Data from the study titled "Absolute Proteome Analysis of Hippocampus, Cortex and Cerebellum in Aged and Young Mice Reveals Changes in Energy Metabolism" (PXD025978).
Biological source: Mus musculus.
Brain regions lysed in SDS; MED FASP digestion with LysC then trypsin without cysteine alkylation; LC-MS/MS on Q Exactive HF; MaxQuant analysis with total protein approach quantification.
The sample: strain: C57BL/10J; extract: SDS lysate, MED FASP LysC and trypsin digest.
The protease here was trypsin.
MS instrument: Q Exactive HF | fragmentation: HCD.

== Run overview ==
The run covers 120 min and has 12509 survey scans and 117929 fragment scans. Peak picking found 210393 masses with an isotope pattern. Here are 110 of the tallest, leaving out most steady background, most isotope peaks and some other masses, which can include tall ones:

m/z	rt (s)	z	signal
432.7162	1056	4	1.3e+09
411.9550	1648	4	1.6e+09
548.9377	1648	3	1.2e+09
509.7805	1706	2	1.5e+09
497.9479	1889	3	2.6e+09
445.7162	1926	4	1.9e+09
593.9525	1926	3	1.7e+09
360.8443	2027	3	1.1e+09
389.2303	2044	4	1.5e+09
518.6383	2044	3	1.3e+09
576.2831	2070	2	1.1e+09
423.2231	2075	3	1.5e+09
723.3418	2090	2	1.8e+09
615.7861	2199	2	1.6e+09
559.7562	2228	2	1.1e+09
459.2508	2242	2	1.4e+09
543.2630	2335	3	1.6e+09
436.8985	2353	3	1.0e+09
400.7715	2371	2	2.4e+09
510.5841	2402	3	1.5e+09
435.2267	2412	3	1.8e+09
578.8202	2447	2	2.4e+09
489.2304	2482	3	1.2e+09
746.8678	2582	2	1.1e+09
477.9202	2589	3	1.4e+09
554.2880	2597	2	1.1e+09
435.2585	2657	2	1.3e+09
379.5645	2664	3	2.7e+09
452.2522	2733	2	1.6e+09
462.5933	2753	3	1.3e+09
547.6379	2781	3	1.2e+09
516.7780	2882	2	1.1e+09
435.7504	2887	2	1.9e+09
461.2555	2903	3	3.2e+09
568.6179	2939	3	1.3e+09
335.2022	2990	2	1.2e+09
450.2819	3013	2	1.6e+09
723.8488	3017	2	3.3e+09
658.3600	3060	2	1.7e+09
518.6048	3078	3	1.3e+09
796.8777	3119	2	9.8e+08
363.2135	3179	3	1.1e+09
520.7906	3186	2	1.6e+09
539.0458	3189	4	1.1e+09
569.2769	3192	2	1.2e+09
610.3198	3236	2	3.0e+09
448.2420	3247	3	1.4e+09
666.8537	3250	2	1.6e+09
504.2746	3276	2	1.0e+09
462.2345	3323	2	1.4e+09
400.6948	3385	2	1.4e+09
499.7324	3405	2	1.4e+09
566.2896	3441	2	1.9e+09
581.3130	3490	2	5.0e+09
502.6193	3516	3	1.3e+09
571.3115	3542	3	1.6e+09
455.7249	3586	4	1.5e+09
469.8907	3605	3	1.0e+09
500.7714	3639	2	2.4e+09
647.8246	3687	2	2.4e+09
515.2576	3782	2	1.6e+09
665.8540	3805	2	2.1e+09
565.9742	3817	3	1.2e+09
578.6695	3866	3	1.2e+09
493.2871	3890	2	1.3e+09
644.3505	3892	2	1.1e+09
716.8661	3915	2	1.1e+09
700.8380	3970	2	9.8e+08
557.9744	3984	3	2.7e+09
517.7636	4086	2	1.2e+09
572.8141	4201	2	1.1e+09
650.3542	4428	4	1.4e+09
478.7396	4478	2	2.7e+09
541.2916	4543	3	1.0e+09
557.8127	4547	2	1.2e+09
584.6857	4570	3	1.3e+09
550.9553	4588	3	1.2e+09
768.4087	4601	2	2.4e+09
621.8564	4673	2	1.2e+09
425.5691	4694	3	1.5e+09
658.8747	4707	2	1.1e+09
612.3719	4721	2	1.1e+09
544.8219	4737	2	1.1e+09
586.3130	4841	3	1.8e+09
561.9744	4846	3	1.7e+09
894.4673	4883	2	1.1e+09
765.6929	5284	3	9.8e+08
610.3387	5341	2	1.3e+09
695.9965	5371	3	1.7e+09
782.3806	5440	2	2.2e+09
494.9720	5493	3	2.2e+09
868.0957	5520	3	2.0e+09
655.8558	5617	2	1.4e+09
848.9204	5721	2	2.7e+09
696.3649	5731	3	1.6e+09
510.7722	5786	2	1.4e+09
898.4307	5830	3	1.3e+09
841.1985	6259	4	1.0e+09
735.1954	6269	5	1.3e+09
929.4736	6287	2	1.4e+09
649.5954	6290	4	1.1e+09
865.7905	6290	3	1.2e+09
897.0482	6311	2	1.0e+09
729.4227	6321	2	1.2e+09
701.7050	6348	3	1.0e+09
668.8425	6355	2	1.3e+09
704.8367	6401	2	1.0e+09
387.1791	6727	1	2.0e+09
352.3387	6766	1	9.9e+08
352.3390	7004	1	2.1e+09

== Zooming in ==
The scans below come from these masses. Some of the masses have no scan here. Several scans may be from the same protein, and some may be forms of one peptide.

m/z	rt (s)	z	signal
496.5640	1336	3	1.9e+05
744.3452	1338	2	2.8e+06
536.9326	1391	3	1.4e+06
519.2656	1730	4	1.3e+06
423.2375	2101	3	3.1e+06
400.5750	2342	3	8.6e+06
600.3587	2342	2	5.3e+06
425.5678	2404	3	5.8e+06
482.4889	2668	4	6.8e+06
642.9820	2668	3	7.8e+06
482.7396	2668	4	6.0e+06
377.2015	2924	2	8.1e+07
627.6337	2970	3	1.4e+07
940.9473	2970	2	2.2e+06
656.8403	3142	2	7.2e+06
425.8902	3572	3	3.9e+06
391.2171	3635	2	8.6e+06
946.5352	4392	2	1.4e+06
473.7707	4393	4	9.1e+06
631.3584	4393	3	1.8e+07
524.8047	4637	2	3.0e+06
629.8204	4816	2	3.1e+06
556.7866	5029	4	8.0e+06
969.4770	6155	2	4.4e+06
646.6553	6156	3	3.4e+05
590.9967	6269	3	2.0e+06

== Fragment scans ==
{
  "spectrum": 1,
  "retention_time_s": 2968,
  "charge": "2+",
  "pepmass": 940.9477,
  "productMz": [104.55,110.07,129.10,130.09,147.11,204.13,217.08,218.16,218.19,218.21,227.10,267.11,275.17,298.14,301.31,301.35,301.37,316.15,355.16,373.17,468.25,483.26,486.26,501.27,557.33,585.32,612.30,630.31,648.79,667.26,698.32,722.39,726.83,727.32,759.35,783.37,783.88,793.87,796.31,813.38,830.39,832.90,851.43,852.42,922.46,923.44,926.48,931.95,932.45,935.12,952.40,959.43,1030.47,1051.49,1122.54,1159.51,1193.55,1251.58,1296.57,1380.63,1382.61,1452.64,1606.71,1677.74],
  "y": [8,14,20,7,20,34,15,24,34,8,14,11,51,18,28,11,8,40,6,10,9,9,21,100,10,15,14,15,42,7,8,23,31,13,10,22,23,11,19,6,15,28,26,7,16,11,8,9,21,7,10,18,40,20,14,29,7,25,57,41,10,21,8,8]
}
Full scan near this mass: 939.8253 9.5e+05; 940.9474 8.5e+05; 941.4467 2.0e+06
Labelled peaks: y1 147.11 | y2 204.13 | y3 275.17 | y5 501.27 | y6 630.31 | y7 759.35 | y8 830.39 | y9 959.43 | y10 1030.47 | y11 1159.51 | y12 1296.57 | y12^2 648.79 | y13^2 698.32 | y14 1452.64 | y14^2 726.83 | y15^2 783.37 | y16^2 832.90 | b2 217.08 | b3 316.15 | b5 486.26 | b6 585.32 | b7 722.39 | b8 851.43 | b9 922.46 | b10 1051.49 | b11 1122.54 | b12 1251.58 | b13 1380.63 | b15 1606.71 | b16 1677.74 | y1-18 129.10 | y1-17 130.09 | y5-18 483.26 | y6-18 612.30 | b3-18 298.14 | b5-18 468.25 | a6 557.33 | prec-18^2 931.95 | EP internal 227.10 | HE internal 267.11 | PEAG internal 355.16 | immonium H 110.07 | y15^2 13C 783.88 | prec-18^2 13C 932.45
Assignment: TDVLGVHEAEAEEPEAGK
Probability: 99%
Source protein: Kinase suppressor of Ras 1 (Ksr1, Q61097)

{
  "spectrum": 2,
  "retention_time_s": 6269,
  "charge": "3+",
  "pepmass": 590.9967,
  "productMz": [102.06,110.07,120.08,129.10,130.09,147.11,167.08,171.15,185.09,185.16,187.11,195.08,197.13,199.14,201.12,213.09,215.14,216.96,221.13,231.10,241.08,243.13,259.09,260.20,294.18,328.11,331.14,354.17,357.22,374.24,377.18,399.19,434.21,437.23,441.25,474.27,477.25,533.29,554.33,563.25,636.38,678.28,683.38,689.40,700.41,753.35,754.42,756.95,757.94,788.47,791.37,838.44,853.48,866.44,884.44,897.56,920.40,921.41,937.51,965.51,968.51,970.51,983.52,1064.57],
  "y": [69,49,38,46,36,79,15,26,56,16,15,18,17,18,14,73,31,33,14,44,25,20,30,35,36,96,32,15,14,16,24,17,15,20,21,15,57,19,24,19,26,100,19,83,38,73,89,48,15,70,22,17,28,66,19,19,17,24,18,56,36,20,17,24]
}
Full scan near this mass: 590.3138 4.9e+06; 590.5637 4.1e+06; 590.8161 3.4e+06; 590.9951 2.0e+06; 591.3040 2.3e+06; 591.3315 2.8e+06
Labelled peaks: y1 147.11 | y2 260.20 | y3 374.24 | y4 477.25 | y6 689.40 | y7 788.47 | y11^2 636.38 | y12^2 700.41 | y13^2 756.95 | b2 259.09 | b7 884.44 | b8 983.52 | y1-18 129.10 | y1-17 130.09 | b2-18 241.08 | b3-18 354.17 | b6-18 753.35 | b6-18^2 377.18 | b7-18 866.44 | b7-17^2 434.21 | b8-18 965.51 | b9-18 1064.57 | b9-17^2 533.29 | a1 102.06 | a2 231.10 | VV-28 internal 171.15 | VV internal 199.14 | EL-28 internal 215.14 | EL internal 243.13 | LCN internal 331.14
Assignment: EELQDRLVVVLCNLK
Probability: 99%
Source protein: Tyrosine--tRNA ligase, cytoplasmic (Yars1, Q91WQ3)

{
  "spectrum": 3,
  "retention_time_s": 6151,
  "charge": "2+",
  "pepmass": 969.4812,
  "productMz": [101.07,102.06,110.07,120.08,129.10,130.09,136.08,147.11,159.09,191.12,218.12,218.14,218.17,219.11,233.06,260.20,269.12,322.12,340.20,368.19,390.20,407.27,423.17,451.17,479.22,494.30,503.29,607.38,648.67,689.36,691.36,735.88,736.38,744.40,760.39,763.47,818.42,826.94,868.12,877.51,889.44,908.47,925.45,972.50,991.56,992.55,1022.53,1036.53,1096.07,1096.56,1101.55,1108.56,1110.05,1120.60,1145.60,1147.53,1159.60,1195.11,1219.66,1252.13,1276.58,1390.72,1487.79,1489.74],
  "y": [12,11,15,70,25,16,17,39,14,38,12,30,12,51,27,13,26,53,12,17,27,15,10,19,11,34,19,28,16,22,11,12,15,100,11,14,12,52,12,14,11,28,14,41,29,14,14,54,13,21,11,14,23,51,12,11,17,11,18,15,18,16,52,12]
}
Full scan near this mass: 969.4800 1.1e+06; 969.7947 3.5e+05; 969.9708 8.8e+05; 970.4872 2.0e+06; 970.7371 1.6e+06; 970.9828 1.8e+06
Labelled peaks: y1 147.11 | y2 260.20 | y3 407.27 | y4 494.30 | y5 607.38 | y7 763.47 | y8 877.51 | y9 991.56 | y10 1120.60 | y11 1219.66 | y13 1390.72 | y14 1487.79 | y14^2 744.40 | b2 219.11 | b3 322.12 | b4 451.17 | y1-18 129.10 | y1-17 130.09 | y14-17^2 735.88 | y17-17^2 925.45 | a2 191.12 | a4 423.17 | CE internal 233.06 | PGN internal 269.12 | PGNV internal 368.19 | immonium E 102.06 | immonium F 120.08 | y14-17^2 13C 736.38
Assignment: AFCEPGNVENNGVLSFIK
Probability: 90%
Source protein: Tyrosine--tRNA ligase, cytoplasmic (Yars1, Q91WQ3)
Apparently also in the isolation window: QLAAARGQRLEESLEYQQFVANVEEEEAWINEK (4+, m/z 970.24): y3 390.20 | y4 503.29 | y5 689.36 | y7 889.44 | y9 1147.53

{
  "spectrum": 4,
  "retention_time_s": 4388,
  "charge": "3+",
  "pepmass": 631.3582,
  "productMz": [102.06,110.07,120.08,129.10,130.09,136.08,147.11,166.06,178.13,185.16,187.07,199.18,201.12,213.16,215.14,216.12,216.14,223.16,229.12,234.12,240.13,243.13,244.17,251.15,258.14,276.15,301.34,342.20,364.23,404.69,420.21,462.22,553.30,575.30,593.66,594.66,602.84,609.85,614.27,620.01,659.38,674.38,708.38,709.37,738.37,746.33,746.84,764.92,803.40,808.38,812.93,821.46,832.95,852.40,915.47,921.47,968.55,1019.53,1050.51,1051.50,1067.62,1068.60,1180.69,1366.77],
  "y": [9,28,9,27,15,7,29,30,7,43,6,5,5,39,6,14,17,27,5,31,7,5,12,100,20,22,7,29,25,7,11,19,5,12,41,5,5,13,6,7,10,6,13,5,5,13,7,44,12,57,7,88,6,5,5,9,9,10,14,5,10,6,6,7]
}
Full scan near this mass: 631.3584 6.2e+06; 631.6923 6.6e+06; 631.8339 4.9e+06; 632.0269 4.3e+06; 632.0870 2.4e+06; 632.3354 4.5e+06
Labelled peaks: y1 147.11 | y2 276.15 | y4 462.22 | y5 575.30 | y6 674.38 | y12^2 708.38 | y13^2 764.92 | y14^2 821.46 | y15^3 593.66 | b2 251.15 | b3 364.23 | b10^2 609.85 | b11^2 659.38 | y1-18 129.10 | y1-17 130.09 | y2-18 258.14 | a2 223.16 | VL-28 internal 185.16 | GE internal 187.07 | EV-28 internal 201.12 | VL internal 213.16 | IT internal 215.14 | EV internal 229.12 | EVL internal 342.20 | immonium E 102.06 | immonium H 110.07
Assignment: LHLITRNLQEVLGEEK
Probability: 99%
Source protein: Tyrosine--tRNA ligase, cytoplasmic (Yars1, Q91WQ3)

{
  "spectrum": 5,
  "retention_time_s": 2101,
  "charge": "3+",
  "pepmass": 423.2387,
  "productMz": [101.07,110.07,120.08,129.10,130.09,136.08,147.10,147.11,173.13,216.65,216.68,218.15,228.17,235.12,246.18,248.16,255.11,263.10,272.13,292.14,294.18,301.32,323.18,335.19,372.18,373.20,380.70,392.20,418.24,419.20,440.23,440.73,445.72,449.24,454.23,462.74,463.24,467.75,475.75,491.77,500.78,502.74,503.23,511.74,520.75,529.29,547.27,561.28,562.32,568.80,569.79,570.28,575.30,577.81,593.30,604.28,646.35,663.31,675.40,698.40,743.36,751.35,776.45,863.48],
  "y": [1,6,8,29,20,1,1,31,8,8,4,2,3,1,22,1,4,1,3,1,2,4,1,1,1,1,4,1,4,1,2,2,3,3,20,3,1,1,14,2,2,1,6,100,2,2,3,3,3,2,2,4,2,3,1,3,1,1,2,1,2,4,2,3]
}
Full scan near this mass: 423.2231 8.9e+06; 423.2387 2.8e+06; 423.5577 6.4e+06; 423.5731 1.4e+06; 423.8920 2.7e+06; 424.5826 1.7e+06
Labelled peaks: y1 147.11 | y2 248.16 | y3 335.19 | y4 449.24 | y5 562.32 | y6 675.40 | y7 776.45 | y8 863.48 | y9^2 500.78 | y10^2 529.29 | y11^2 577.81 | b6 593.30 | y1-18 129.10 | y1-17 130.09 | y9-18^2 491.77 | y11-18^2 568.80 | b6-18 575.30 | PGH internal 292.14 | immonium H 110.07
Assignment: LPGHSTILNSTK
Probability: 99%
Source protein: Muscarinic acetylcholine receptor M3 (Chrm3, Q9ERZ3)

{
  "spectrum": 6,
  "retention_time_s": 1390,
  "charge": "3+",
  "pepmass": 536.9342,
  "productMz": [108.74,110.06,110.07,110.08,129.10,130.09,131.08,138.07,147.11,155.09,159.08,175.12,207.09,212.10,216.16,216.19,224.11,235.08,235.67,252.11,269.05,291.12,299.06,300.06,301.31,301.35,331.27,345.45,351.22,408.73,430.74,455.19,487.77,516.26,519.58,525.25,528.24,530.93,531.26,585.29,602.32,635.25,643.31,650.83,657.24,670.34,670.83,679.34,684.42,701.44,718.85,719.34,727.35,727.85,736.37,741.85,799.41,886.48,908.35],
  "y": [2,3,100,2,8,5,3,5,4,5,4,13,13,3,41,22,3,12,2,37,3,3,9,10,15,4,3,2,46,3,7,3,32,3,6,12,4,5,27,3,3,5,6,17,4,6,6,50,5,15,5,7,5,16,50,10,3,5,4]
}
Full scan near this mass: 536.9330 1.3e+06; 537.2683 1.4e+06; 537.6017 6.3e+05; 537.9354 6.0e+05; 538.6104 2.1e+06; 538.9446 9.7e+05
Labelled peaks: y1 175.12 | y6 701.44 | y6^2 351.22 | y7^2 408.73 | y9^2 487.77 | y12^2 650.83 | y13^2 679.34 | y14^2 736.37 | b2 252.11 | b6 635.25 | b9 908.35 | y6-17 684.42 | y8-17 886.48 | y13-18^2 670.34 | y13-17^2 670.83 | y14-18^2 727.35 | y14-17^2 727.85 | b2-17 235.08 | b3-18 291.12 | a2 224.11 | prec-18^3 530.93 | prec-17^3 531.26 | AS-28 internal 131.08 | AS internal 159.08 | PN internal 212.10 | immonium H 110.07
Assignment: HNGPNDASDGTVRLR
Probability: 99%
Source protein: Heterogeneous nuclear ribonucleoprotein H3 (Hnrnph3, D3Z3N4)

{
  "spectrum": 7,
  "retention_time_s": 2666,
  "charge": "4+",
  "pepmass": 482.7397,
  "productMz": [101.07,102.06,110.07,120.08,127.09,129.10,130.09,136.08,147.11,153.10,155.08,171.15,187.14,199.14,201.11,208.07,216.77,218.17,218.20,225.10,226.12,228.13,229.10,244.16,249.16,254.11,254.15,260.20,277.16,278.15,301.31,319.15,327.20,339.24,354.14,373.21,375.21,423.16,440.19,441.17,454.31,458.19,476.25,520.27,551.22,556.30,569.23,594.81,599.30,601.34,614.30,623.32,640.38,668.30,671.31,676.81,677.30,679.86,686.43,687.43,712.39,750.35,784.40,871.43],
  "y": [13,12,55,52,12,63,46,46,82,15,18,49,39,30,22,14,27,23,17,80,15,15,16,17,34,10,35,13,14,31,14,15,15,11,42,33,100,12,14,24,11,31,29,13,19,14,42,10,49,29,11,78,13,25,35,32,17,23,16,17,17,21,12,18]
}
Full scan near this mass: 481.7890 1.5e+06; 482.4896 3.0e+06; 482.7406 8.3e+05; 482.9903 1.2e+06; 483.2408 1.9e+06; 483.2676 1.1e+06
Labelled peaks: y1 147.11 | y2 278.15 | y3 375.21 | y4 476.25 | y10^2 594.81 | y11^2 623.32 | y12^2 679.86 | b2 225.10 | b3 354.14 | b4 441.17 | b5 569.23 | b12^2 676.81 | y1-18 129.10 | y1-17 130.09 | b4-18 423.16 | b5-18 551.22 | b12-17^2 668.30 | PM-28 internal 201.11 | PM internal 229.10 | immonium Q 101.07 | immonium E 102.06 | immonium H 110.07
Assignment: SHESQLGNRIDDVTPMK picked at isotope +1
Probability: 99%
Source protein: Kinase suppressor of Ras 1 (Ksr1, Q61097)

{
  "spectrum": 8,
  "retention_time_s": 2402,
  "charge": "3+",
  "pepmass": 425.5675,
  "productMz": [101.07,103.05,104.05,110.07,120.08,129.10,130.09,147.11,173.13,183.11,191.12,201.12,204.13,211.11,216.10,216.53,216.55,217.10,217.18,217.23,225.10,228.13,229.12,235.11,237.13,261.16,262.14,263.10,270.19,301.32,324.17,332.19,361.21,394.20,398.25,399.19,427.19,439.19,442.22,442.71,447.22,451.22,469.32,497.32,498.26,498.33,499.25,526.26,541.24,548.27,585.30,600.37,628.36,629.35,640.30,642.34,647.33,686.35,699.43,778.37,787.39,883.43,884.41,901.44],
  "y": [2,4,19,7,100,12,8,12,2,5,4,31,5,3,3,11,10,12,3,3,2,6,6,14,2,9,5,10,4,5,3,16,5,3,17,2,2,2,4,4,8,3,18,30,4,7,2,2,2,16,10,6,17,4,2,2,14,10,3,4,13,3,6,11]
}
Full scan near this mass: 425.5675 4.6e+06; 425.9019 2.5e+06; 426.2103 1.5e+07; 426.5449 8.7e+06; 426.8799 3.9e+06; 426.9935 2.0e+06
Labelled peaks: y1 147.11 | y2 204.13 | y3 261.16 | y4 332.19 | y5 447.22 | y6 548.27 | y7 647.33 | y8 778.37 | b2 270.19 | b3 398.25 | b4 497.32 | b5 628.36 | y1-18 129.10 | y1-17 130.09 | b3-17^2 191.12 | a4 469.32 | a5 600.37 | immonium Q 101.07 | immonium M 104.05
Assignment: RLQVMVTDAGGK
Probability: 99%
Source protein: Tln2 protein (Tln2, Q68FD6)
Apparently also in the isolation window: FDLNTTSHVDK (3+, m/z 426.21): y2 262.14 | b2 263.10 | y3 361.21 | y4 498.26 | y5 585.30 | y6 686.35 | y7 787.39 | y8 901.44

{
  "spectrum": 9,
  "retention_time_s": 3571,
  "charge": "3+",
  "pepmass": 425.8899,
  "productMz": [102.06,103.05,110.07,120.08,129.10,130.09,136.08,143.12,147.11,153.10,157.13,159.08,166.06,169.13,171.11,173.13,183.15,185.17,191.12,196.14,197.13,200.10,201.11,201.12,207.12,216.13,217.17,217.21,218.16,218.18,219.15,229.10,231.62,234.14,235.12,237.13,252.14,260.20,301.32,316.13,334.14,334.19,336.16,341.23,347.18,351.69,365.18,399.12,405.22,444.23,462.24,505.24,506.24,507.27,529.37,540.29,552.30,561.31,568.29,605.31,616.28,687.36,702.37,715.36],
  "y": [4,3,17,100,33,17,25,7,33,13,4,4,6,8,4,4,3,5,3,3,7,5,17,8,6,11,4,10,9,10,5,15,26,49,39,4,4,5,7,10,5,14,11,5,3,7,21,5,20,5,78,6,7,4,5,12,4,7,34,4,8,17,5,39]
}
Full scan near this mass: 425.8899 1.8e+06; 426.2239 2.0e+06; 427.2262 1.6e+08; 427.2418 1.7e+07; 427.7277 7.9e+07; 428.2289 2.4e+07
Labelled peaks: y1 147.11 | y2 234.14 | y3 365.18 | y4 462.24 | y4^2 231.62 | y5 561.31 | b2 235.12 | b3 334.19 | b4 405.22 | b5 568.29 | b6 715.36 | y1-18 129.10 | y1-17 130.09 | y2-18 216.13 | y3-18 347.18 | y4-18 444.23 | a2 207.12 | a5 540.29 | a6 687.36 | VA-28 internal 143.12 | VP-28 internal 169.13 | VA internal 171.11 | VP internal 197.13 | PM-28 internal 201.11 | PM internal 229.10 | HV internal 237.13 | PMS internal 316.13 | immonium H 110.07 | immonium F 120.08 | immonium Y 136.08
Assignment: PHVAYFVPMSK
Probability: 99%
Source protein: Tyrosine--tRNA ligase, cytoplasmic (Yars1, Q91WQ3)

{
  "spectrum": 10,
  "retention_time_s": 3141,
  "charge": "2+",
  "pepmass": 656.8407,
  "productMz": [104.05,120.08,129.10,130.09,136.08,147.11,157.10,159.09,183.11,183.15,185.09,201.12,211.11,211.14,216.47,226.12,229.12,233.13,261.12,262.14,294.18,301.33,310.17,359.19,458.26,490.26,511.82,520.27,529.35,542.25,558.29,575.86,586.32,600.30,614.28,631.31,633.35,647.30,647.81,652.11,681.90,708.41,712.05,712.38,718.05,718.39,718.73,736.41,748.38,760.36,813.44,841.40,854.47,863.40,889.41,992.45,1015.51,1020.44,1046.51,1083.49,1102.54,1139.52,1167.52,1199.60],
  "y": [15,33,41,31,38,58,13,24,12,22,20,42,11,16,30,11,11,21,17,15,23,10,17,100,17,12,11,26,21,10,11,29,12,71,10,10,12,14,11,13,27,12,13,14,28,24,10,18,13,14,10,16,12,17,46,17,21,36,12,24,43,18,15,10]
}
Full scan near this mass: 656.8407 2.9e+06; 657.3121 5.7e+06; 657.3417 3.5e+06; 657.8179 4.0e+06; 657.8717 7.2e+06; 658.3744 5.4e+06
Labelled peaks: y1 147.11 | y2 262.14 | y3 359.19 | y4 458.26 | y5 586.32 | y7 813.44 | y9 1015.51 | y10 1102.54 | y11 1199.60 | y11^2 600.30 | b2 211.14 | b6 614.28 | y1-18 129.10 | y1-17 130.09 | a2 183.15
Assignment: LPSSDNLQVPDK
Probability: 99%
Source protein: Muscarinic acetylcholine receptor M3 (Chrm3, Q9ERZ3)
Apparently also in the isolation window: RFTPEEEMFK (2+, m/z 657.31): y2 294.18 | b6 760.36 | b7 889.41 | b8 1020.44 | b9 1167.52

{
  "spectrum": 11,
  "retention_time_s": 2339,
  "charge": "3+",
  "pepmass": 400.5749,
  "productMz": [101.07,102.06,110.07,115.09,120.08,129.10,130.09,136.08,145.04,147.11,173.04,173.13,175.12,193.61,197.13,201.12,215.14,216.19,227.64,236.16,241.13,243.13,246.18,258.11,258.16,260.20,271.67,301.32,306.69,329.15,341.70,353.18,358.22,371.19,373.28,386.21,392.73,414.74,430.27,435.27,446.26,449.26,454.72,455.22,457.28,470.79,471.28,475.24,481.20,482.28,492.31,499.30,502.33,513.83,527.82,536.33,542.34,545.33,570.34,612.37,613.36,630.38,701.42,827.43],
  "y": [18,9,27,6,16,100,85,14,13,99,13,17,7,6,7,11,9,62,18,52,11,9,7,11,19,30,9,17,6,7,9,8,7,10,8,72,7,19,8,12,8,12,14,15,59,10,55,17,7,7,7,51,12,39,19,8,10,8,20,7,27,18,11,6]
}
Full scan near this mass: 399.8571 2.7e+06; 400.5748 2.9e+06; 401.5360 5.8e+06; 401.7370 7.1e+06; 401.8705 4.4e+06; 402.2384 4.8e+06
Labelled peaks: y1 147.11 | y2 260.20 | y3 373.28 | y5 630.38 | y6 701.42 | b2 258.16 | b3 386.21 | b3^2 193.61 | b4 499.30 | b5 570.34 | b7 827.43 | y1-18 129.10 | y1-17 130.09 | y5-18 612.37 | y5-17 613.36 | y5-18^2 306.69 | b2-17 241.13 | b4-17 482.28 | a3 358.22 | a5 542.34 | AQE internal 329.15 | QEI-18 internal 353.18 | QEI internal 371.19 | immonium Q 101.07 | immonium E 102.06
Assignment: TRQIAQEIIK
Probability: 99%
Source protein: Kinase suppressor of Ras 1 (Ksr1, Q61097)

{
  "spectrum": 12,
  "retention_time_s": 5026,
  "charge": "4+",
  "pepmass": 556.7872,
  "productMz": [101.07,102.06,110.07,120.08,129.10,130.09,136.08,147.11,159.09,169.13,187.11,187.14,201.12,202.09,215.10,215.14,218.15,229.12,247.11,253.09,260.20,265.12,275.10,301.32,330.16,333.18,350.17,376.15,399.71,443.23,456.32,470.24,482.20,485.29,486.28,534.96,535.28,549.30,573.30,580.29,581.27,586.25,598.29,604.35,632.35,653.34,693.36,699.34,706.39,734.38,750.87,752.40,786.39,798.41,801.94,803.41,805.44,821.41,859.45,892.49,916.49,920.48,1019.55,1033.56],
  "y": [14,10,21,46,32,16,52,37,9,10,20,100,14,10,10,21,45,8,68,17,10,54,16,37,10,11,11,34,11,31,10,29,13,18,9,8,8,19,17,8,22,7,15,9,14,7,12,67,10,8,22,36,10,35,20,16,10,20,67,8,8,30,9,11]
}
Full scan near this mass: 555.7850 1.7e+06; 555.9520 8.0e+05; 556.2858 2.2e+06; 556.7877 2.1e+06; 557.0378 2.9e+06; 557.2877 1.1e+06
Labelled peaks: y1 147.11 | y2 218.15 | y3 333.18 | y4 470.24 | y5 598.29 | y6 699.34 | y6^2 350.17 | y7 798.41 | y7^2 399.71 | y13^2 752.40 | y14^2 801.94 | y14^3 534.96 | y15^2 859.45 | y15^3 573.30 | y1-18 129.10 | y1-17 130.09 | y2-17 201.12 | y5-18 580.29 | y5-17 581.27 | b2-18 275.10 | b3-18 376.15 | a1 102.06 | a2 265.12 | SV internal 187.11 | TL-28 internal 187.14 | DV internal 215.10 | TL internal 215.14 | LD internal 229.12 | HD internal 253.09 | immonium Q 101.07 | immonium H 110.07 | immonium Y 136.08
Assignment: EYTLDVYRLSSVVTQHDAK
Probability: 99%
Source protein: Tyrosine--tRNA ligase, cytoplasmic (Yars1, Q91WQ3)

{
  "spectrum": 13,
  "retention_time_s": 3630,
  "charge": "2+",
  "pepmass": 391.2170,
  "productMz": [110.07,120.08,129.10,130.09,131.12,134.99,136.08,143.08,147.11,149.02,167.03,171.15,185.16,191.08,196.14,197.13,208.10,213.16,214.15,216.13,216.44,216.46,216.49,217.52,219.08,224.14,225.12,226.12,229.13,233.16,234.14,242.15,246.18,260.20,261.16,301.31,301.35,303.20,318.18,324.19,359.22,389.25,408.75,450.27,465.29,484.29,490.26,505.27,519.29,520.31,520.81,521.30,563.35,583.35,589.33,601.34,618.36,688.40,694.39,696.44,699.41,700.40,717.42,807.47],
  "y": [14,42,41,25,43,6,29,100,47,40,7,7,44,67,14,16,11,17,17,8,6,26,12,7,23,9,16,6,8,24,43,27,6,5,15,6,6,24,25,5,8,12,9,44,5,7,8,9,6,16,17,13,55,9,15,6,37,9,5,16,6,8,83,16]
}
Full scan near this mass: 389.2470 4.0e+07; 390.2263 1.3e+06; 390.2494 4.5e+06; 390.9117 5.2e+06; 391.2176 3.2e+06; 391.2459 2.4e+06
Labelled peaks: y1 147.11 | y2 246.18 | y3 303.20 | y4 450.27 | y5 563.35 | y6 694.39 | b2 219.08 | y1-18 129.10 | y1-17 130.09 | a2 191.08 | IFG internal 318.18 | immonium F 120.08
Assignment: SMIFGVK
Probability: 99%
Source protein: Kinase suppressor of Ras 1 (Ksr1, Q61097)

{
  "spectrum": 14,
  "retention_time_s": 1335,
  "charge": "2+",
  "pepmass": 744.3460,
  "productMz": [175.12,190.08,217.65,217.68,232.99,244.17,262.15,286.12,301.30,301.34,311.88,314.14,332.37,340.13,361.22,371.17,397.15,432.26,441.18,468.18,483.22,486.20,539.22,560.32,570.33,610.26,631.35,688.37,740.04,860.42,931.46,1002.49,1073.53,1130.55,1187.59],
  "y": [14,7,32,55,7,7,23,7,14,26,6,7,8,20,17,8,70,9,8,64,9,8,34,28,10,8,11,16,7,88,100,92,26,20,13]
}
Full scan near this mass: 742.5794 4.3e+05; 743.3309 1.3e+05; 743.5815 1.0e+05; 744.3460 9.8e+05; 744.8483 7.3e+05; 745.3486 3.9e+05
Labelled peaks: y1 175.12 | y2 262.15 | y3 361.22 | y4 432.26 | y6 560.32 | y7 631.35 | y8 688.37 | y10 860.42 | y11 931.46 | y12 1002.49 | y13 1073.53 | y14 1130.55 | y15 1187.59 | b7 486.20 | b5-18 340.13 | b6-18 397.15 | b7-18 468.18 | b8-18 539.22 | b9-18 610.26
Assignment: EGGGGGAAADGGAGAAVSR
Probability: 99%
Source protein: Kinase suppressor of Ras 1 (Ksr1, Q61097)

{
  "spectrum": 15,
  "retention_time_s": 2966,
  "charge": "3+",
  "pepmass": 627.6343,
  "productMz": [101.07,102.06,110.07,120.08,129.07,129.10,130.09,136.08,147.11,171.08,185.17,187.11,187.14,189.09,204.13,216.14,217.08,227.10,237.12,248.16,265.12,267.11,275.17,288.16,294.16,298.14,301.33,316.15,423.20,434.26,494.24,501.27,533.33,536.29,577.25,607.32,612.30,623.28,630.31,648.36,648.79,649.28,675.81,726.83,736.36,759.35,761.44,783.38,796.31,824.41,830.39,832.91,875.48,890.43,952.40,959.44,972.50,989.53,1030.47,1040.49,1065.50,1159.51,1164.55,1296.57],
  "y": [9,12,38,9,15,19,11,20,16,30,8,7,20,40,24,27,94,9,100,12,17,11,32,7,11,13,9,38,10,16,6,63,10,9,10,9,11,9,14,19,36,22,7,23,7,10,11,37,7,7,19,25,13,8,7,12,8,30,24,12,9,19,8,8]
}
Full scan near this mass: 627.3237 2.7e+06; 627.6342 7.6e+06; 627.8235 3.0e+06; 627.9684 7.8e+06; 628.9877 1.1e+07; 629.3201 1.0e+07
Same neutral mass as scan 1, in a different charge state and at about the same time. The peaks in common include that scan's y9, y10, y11, y12, y12^2, y14^2, y15^2 and y16^2.
Labelled peaks: y1 147.11 | y2 204.13 | y3 275.17 | y5 501.27 | y6 630.31 | y7 759.35 | y8 830.39 | y9 959.44 | y10 1030.47 | y11 1159.51 | y12 1296.57 | y12^2 648.79 | y14^2 726.83 | y15^2 783.38 | y16^2 832.91 | y17^2 890.43 | b2 217.08 | b3 316.15 | y1-18 129.10 | y1-17 130.09 | y2-17 187.11 | y6-18 612.30 | b3-18 298.14 | a2 189.09 | a3 288.16 | AG-28 internal 101.07 | AG internal 129.07 | EP internal 227.10 | HE internal 267.11 | GVH internal 294.16 | GVHE internal 423.20 | immonium E 102.06 | immonium H 110.07
Assignment: TDVLGVHEAEAEEPEAGK
Probability: 99%
Source protein: Kinase suppressor of Ras 1 (Ksr1, Q61097)

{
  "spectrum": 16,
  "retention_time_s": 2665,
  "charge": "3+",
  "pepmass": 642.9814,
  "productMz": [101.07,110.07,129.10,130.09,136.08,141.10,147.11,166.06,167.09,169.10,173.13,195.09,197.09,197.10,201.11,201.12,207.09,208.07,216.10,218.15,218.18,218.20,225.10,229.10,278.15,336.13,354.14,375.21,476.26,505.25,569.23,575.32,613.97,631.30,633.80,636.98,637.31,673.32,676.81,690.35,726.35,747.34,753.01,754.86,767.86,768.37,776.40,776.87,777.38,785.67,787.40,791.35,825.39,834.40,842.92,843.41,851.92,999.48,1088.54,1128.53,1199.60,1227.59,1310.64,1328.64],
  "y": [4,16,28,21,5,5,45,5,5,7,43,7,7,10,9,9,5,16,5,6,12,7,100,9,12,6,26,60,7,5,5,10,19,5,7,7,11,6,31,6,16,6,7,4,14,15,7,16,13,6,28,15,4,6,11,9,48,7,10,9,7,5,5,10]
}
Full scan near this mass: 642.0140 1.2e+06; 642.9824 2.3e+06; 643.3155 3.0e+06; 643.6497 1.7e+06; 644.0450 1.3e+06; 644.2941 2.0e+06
Labelled peaks: y1 147.11 | y2 278.15 | y3 375.21 | y4 476.26 | y5 575.32 | y6 690.35 | y14^2 787.40 | y15^2 851.92 | y16^3 613.97 | b2 225.10 | b3 354.14 | b5 569.23 | b9^2 505.25 | b12^2 676.81 | b13^2 726.35 | b14^2 776.87 | b15^2 825.39 | y1-18 129.10 | y1-17 130.09 | y6-17 673.32 | y15-18^2 842.92 | y15-17^2 843.41 | b2-18 207.09 | b3-18 336.13 | b14-18^2 767.86 | a2 197.10 | prec-18^3 636.98 | prec-17^3 637.31 | VT-28 internal 173.13 | PM-28 internal 201.11 | VT internal 201.12 | SQ internal 216.10 | PM internal 229.10 | immonium Q 101.07 | immonium H 110.07 | b14-18^2 13C 768.37
Assignment: SHESQLGNRIDDVTPMK
Probability: 99%
Source protein: Kinase suppressor of Ras 1 (Ksr1, Q61097)

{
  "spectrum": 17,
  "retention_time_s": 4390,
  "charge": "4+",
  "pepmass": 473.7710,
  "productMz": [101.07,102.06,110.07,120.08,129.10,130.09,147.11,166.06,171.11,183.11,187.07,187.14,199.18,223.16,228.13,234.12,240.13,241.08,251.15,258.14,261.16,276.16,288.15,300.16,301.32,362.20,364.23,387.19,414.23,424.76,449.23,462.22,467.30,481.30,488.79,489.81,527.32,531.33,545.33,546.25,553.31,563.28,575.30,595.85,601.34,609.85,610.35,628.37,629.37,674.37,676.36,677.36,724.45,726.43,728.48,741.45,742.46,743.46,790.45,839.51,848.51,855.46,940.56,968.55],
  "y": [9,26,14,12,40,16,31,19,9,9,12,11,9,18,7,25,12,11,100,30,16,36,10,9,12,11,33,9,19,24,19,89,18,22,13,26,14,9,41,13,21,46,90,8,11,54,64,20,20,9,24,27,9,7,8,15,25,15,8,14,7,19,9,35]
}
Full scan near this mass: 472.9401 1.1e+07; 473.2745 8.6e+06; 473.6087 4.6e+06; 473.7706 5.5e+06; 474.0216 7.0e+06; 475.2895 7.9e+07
Same neutral mass as scan 4, in a different charge state and at about the same time. Recurring here: that scan's b2, b3, b10^2, y1, y2, y4, y5 and y6.
Labelled peaks: y1 147.11 | y2 276.16 | y4 462.22 | y5 575.30 | y5^2 288.15 | y6 674.37 | b2 251.15 | b3 364.23 | b7 848.51 | b7^2 424.76 | b8^2 481.30 | b9^2 545.33 | b10^2 609.85 | y1-18 129.10 | y1-17 130.09 | y2-18 258.14 | y3-18 387.19 | b10-17^2 601.34 | a2 223.16 | LG internal 171.11 | GE internal 187.07 | NL internal 228.13 | LGE internal 300.16 | immonium Q 101.07 | immonium E 102.06 | immonium H 110.07 | b10^2 13C 610.35
Assignment: LHLITRNLQEVLGEEK
Probability: 99%
Source protein: Tyrosine--tRNA ligase, cytoplasmic (Yars1, Q91WQ3)
Apparently also in the isolation window: KGDILTLLNSTNK (3+, m/z 472.94): y2 261.16 | y3 362.20 | b4 414.23 | y4 449.23 | b5 527.32 | y5 563.28 | b6 628.37 | y6 676.36 | b7 741.45

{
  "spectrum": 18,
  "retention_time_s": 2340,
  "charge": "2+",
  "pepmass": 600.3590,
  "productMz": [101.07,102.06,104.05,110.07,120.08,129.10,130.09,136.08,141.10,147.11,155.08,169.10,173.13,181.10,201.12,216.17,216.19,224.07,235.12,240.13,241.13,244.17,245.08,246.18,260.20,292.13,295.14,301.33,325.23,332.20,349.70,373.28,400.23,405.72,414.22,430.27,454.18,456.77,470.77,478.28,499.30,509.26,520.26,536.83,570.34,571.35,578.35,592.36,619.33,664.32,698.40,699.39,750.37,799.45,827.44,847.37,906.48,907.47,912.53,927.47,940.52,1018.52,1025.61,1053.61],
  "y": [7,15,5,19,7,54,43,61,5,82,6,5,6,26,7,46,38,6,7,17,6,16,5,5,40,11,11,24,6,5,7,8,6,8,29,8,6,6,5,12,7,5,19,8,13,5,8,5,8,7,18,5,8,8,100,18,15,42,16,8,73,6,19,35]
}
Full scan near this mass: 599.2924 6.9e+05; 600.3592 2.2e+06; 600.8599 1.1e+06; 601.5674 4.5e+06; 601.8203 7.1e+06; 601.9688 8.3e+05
Same neutral mass as scan 11, in a different charge state and at about the same time. Recurring here: that scan's b4, b5, b7, y1, y2 and y3.
Labelled peaks: y1 147.11 | y2 260.20 | y3 373.28 | b4 499.30 | b5 570.34 | b6 698.40 | b6^2 349.70 | b7 827.44 | b7^2 414.22 | b8 940.52 | b8^2 470.77 | b9 1053.61 | y1-18 129.10 | y1-17 130.09 | b2-17 241.13 | b7-17^2 405.72 | a7 799.45 | a8 912.53 | a9 1025.61 | immonium Q 101.07 | immonium E 102.06
Assignment: TRQIAQEIIK
Probability: 99%
Source protein: Kinase suppressor of Ras 1 (Ksr1, Q61097)

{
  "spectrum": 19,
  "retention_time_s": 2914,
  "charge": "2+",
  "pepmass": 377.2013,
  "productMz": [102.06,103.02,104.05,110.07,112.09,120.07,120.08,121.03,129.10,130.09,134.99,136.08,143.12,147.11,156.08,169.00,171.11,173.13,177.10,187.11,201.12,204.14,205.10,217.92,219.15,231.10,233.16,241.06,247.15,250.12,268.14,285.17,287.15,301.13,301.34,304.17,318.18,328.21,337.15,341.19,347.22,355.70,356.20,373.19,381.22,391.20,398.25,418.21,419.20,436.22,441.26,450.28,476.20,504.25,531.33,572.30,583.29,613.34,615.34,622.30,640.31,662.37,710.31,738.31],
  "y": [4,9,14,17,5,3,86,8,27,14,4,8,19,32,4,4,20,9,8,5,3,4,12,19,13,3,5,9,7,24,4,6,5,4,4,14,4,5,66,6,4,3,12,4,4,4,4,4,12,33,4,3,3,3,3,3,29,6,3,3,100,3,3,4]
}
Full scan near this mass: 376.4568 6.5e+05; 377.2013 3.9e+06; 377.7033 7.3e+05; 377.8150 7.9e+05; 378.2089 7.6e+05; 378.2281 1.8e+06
Labelled peaks: y1 147.11 | y2 250.12 | y3 337.15 | y4 436.22 | y5 583.29 | y6 640.31 | b2 171.11 | b3 318.18 | y1-18 129.10 | y1-17 130.09 | y4-18 418.21 | y6-18 622.30 | a2 143.12 | GF-28 internal 177.10 | VS internal 187.11 | GF internal 205.10 | FV-28 internal 219.15 | FV internal 247.15 | GFV internal 304.17 | GFVS internal 391.20 | immonium F 120.08
Assignment: LGFVSCK
Probability: 99%
Source protein: Tyrosine--tRNA ligase, cytoplasmic (Yars1, Q91WQ3)

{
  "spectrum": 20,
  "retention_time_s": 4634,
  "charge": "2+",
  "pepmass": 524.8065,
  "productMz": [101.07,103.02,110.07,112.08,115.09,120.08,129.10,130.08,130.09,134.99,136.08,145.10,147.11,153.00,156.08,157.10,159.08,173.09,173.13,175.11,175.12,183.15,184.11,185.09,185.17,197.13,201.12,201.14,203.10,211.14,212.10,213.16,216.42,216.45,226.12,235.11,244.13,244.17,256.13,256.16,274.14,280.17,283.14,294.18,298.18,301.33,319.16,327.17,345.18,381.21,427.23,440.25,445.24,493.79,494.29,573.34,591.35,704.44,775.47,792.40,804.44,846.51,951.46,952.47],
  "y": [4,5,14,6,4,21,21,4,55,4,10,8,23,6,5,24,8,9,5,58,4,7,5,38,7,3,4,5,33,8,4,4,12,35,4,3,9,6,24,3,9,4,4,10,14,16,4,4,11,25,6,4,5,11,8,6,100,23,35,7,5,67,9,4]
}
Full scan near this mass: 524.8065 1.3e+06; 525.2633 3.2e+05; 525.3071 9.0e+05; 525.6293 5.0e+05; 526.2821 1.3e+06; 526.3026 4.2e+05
Labelled peaks: y1 147.11 | y2 294.18 | y3 381.21 | y4 494.29 | y5 591.35 | y6 704.44 | y7 775.47 | y8 846.51 | b2 203.10 | b3 274.14 | b4 345.18 | y1-18 129.10 | y1-17 130.09 | y5-18 573.34 | b2-18 185.09 | b3-18 256.13 | b4-18 327.17 | b5-18 440.25 | a2 175.11 | TA-28 internal 145.10 | TA internal 173.09 | LS-28 internal 173.13 | LP-28 internal 183.15 | LS internal 201.12 | LP internal 211.14 | TAA-18 internal 226.12 | SF internal 235.11 | TAA internal 244.13 | PLS-18 internal 280.17 | PLS internal 298.18 | PLSF internal 445.24 | immonium F 120.08
Assignment: TTAALPLSFK
Probability: 99%
Source protein: Muscarinic acetylcholine receptor M3 (Chrm3, Q9ERZ3)

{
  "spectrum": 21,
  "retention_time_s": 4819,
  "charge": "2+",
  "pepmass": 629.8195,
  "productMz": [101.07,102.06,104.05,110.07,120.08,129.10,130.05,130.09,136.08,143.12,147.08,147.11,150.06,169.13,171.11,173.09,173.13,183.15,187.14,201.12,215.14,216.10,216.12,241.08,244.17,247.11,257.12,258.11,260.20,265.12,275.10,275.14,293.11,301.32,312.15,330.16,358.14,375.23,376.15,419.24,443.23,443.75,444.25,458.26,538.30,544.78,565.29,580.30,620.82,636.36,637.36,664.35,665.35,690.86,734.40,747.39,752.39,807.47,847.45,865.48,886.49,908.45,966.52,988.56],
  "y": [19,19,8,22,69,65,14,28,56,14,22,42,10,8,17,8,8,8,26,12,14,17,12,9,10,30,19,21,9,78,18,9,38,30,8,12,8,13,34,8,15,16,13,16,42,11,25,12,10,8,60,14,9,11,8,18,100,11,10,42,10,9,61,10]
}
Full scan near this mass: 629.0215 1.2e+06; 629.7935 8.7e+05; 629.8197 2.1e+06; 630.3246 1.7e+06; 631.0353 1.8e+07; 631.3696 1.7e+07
Labelled peaks: y3 375.23 | y4 538.30 | y5 637.36 | y6 752.39 | y7 865.48 | y8 966.52 | b2 293.11 | y2-18 201.12 | b2-18 275.10 | b3-18 376.15 | a1 102.06 | a2 265.12 | TL-28 internal 187.14 | TL internal 215.14 | TLD-18 internal 312.15 | TLD internal 330.16 | VYR internal 419.24 | immonium Y 136.08
Assignment: EYTLDVYRLS
Probability: 99%
Source protein: Tyrosine--tRNA ligase, cytoplasmic (Yars1, Q91WQ3)

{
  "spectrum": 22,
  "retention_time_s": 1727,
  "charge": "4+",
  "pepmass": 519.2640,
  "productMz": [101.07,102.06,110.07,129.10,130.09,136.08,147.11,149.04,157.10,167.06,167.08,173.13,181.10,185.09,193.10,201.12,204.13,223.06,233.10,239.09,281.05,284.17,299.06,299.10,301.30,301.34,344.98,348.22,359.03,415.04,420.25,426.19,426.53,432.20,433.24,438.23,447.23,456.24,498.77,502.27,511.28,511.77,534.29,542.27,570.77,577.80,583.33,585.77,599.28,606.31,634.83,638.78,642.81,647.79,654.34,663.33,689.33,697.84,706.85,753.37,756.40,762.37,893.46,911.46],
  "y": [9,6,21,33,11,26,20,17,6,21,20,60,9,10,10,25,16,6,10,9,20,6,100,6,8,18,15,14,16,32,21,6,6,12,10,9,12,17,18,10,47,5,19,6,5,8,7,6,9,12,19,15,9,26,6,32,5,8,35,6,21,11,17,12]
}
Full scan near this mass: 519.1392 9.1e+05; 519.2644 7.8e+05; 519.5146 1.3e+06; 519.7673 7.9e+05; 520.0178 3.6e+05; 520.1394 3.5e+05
Labelled peaks: y1 147.11 | y5^2 348.22 | y8^2 498.77 | y10^2 577.80 | y11^2 606.31 | y12^2 634.83 | y13^2 663.33 | y14^2 706.85 | b2 201.12 | b5 534.29 | y1-18 129.10 | y1-17 130.09 | y13-18^2 654.34 | y14-18^2 697.84 | y15-17^2 762.37 | a2 173.13 | immonium Q 101.07 | immonium E 102.06 | immonium H 110.07 | immonium Y 136.08
Assignment: SLLGYQSGGGSAGEDHVRRK
Probability: 99%
Source protein: Cytochrome P450 20A1 (Cyp20a1, Q8BKE6)

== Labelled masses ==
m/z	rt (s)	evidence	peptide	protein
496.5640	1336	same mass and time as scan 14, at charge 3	EGGGGGAAADGGAGAAVSR	Ksr1
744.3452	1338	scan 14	EGGGGGAAADGGAGAAVSR	Ksr1
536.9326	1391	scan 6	HNGPNDASDGTVRLR	Hnrnph3
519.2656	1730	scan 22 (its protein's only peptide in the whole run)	SLLGYQSGGGSAGEDHVRRK	Cyp20a1 (rests on one peptide)
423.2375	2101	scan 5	LPGHSTILNSTK	Chrm3
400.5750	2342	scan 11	TRQIAQEIIK	Ksr1
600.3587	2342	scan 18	TRQIAQEIIK	Ksr1
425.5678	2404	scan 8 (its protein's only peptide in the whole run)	RLQVMVTDAGGK	Tln2 (rests on one peptide)
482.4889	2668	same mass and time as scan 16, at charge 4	SHESQLGNRIDDVTPMK	Ksr1
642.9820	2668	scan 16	SHESQLGNRIDDVTPMK	Ksr1
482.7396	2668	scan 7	SHESQLGNRIDDVTPMK picked at isotope +1	Ksr1
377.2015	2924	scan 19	LGFVSCK	Yars1
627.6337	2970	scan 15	TDVLGVHEAEAEEPEAGK	Ksr1
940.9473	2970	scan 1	TDVLGVHEAEAEEPEAGK	Ksr1
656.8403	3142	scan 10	LPSSDNLQVPDK	Chrm3
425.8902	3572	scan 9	PHVAYFVPMSK	Yars1
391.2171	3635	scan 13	SMIFGVK	Ksr1
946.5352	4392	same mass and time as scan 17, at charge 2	LHLITRNLQEVLGEEK	Yars1
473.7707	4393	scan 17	LHLITRNLQEVLGEEK	Yars1
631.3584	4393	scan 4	LHLITRNLQEVLGEEK	Yars1
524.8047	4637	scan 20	TTAALPLSFK	Chrm3
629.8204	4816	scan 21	EYTLDVYRLS	Yars1
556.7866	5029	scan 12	EYTLDVYRLSSVVTQHDAK	Yars1
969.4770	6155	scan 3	AFCEPGNVENNGVLSFIK	Yars1
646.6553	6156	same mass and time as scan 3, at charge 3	AFCEPGNVENNGVLSFIK	Yars1
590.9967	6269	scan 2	EELQDRLVVVLCNLK	Yars1

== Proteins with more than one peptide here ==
- Scans 1, 7, 11, 13, 14, 15, 16 and 18: 5 peptides of Kinase suppressor of Ras 1 (Ksr1, Q61097). These scans cover residues 16-34, 297-313, 352-358, 500-517 and 660-669 of its 873 residues.
- Scans 2, 3, 4, 9, 12, 17, 19 and 21: 7 peptides of Tyrosine--tRNA ligase, cytoplasmic (Yars1, Q91WQ3). These scans cover residues 11-26, 48-58, 128-146, 248-265, 413-427 and 514-520 of its 528 residues.
- Scans 5, 10 and 20: 3 peptides of Muscarinic acetylcholine receptor M3 (Chrm3, Q9ERZ3). These scans cover residues 370-393 and 449-458 of its 589 residues.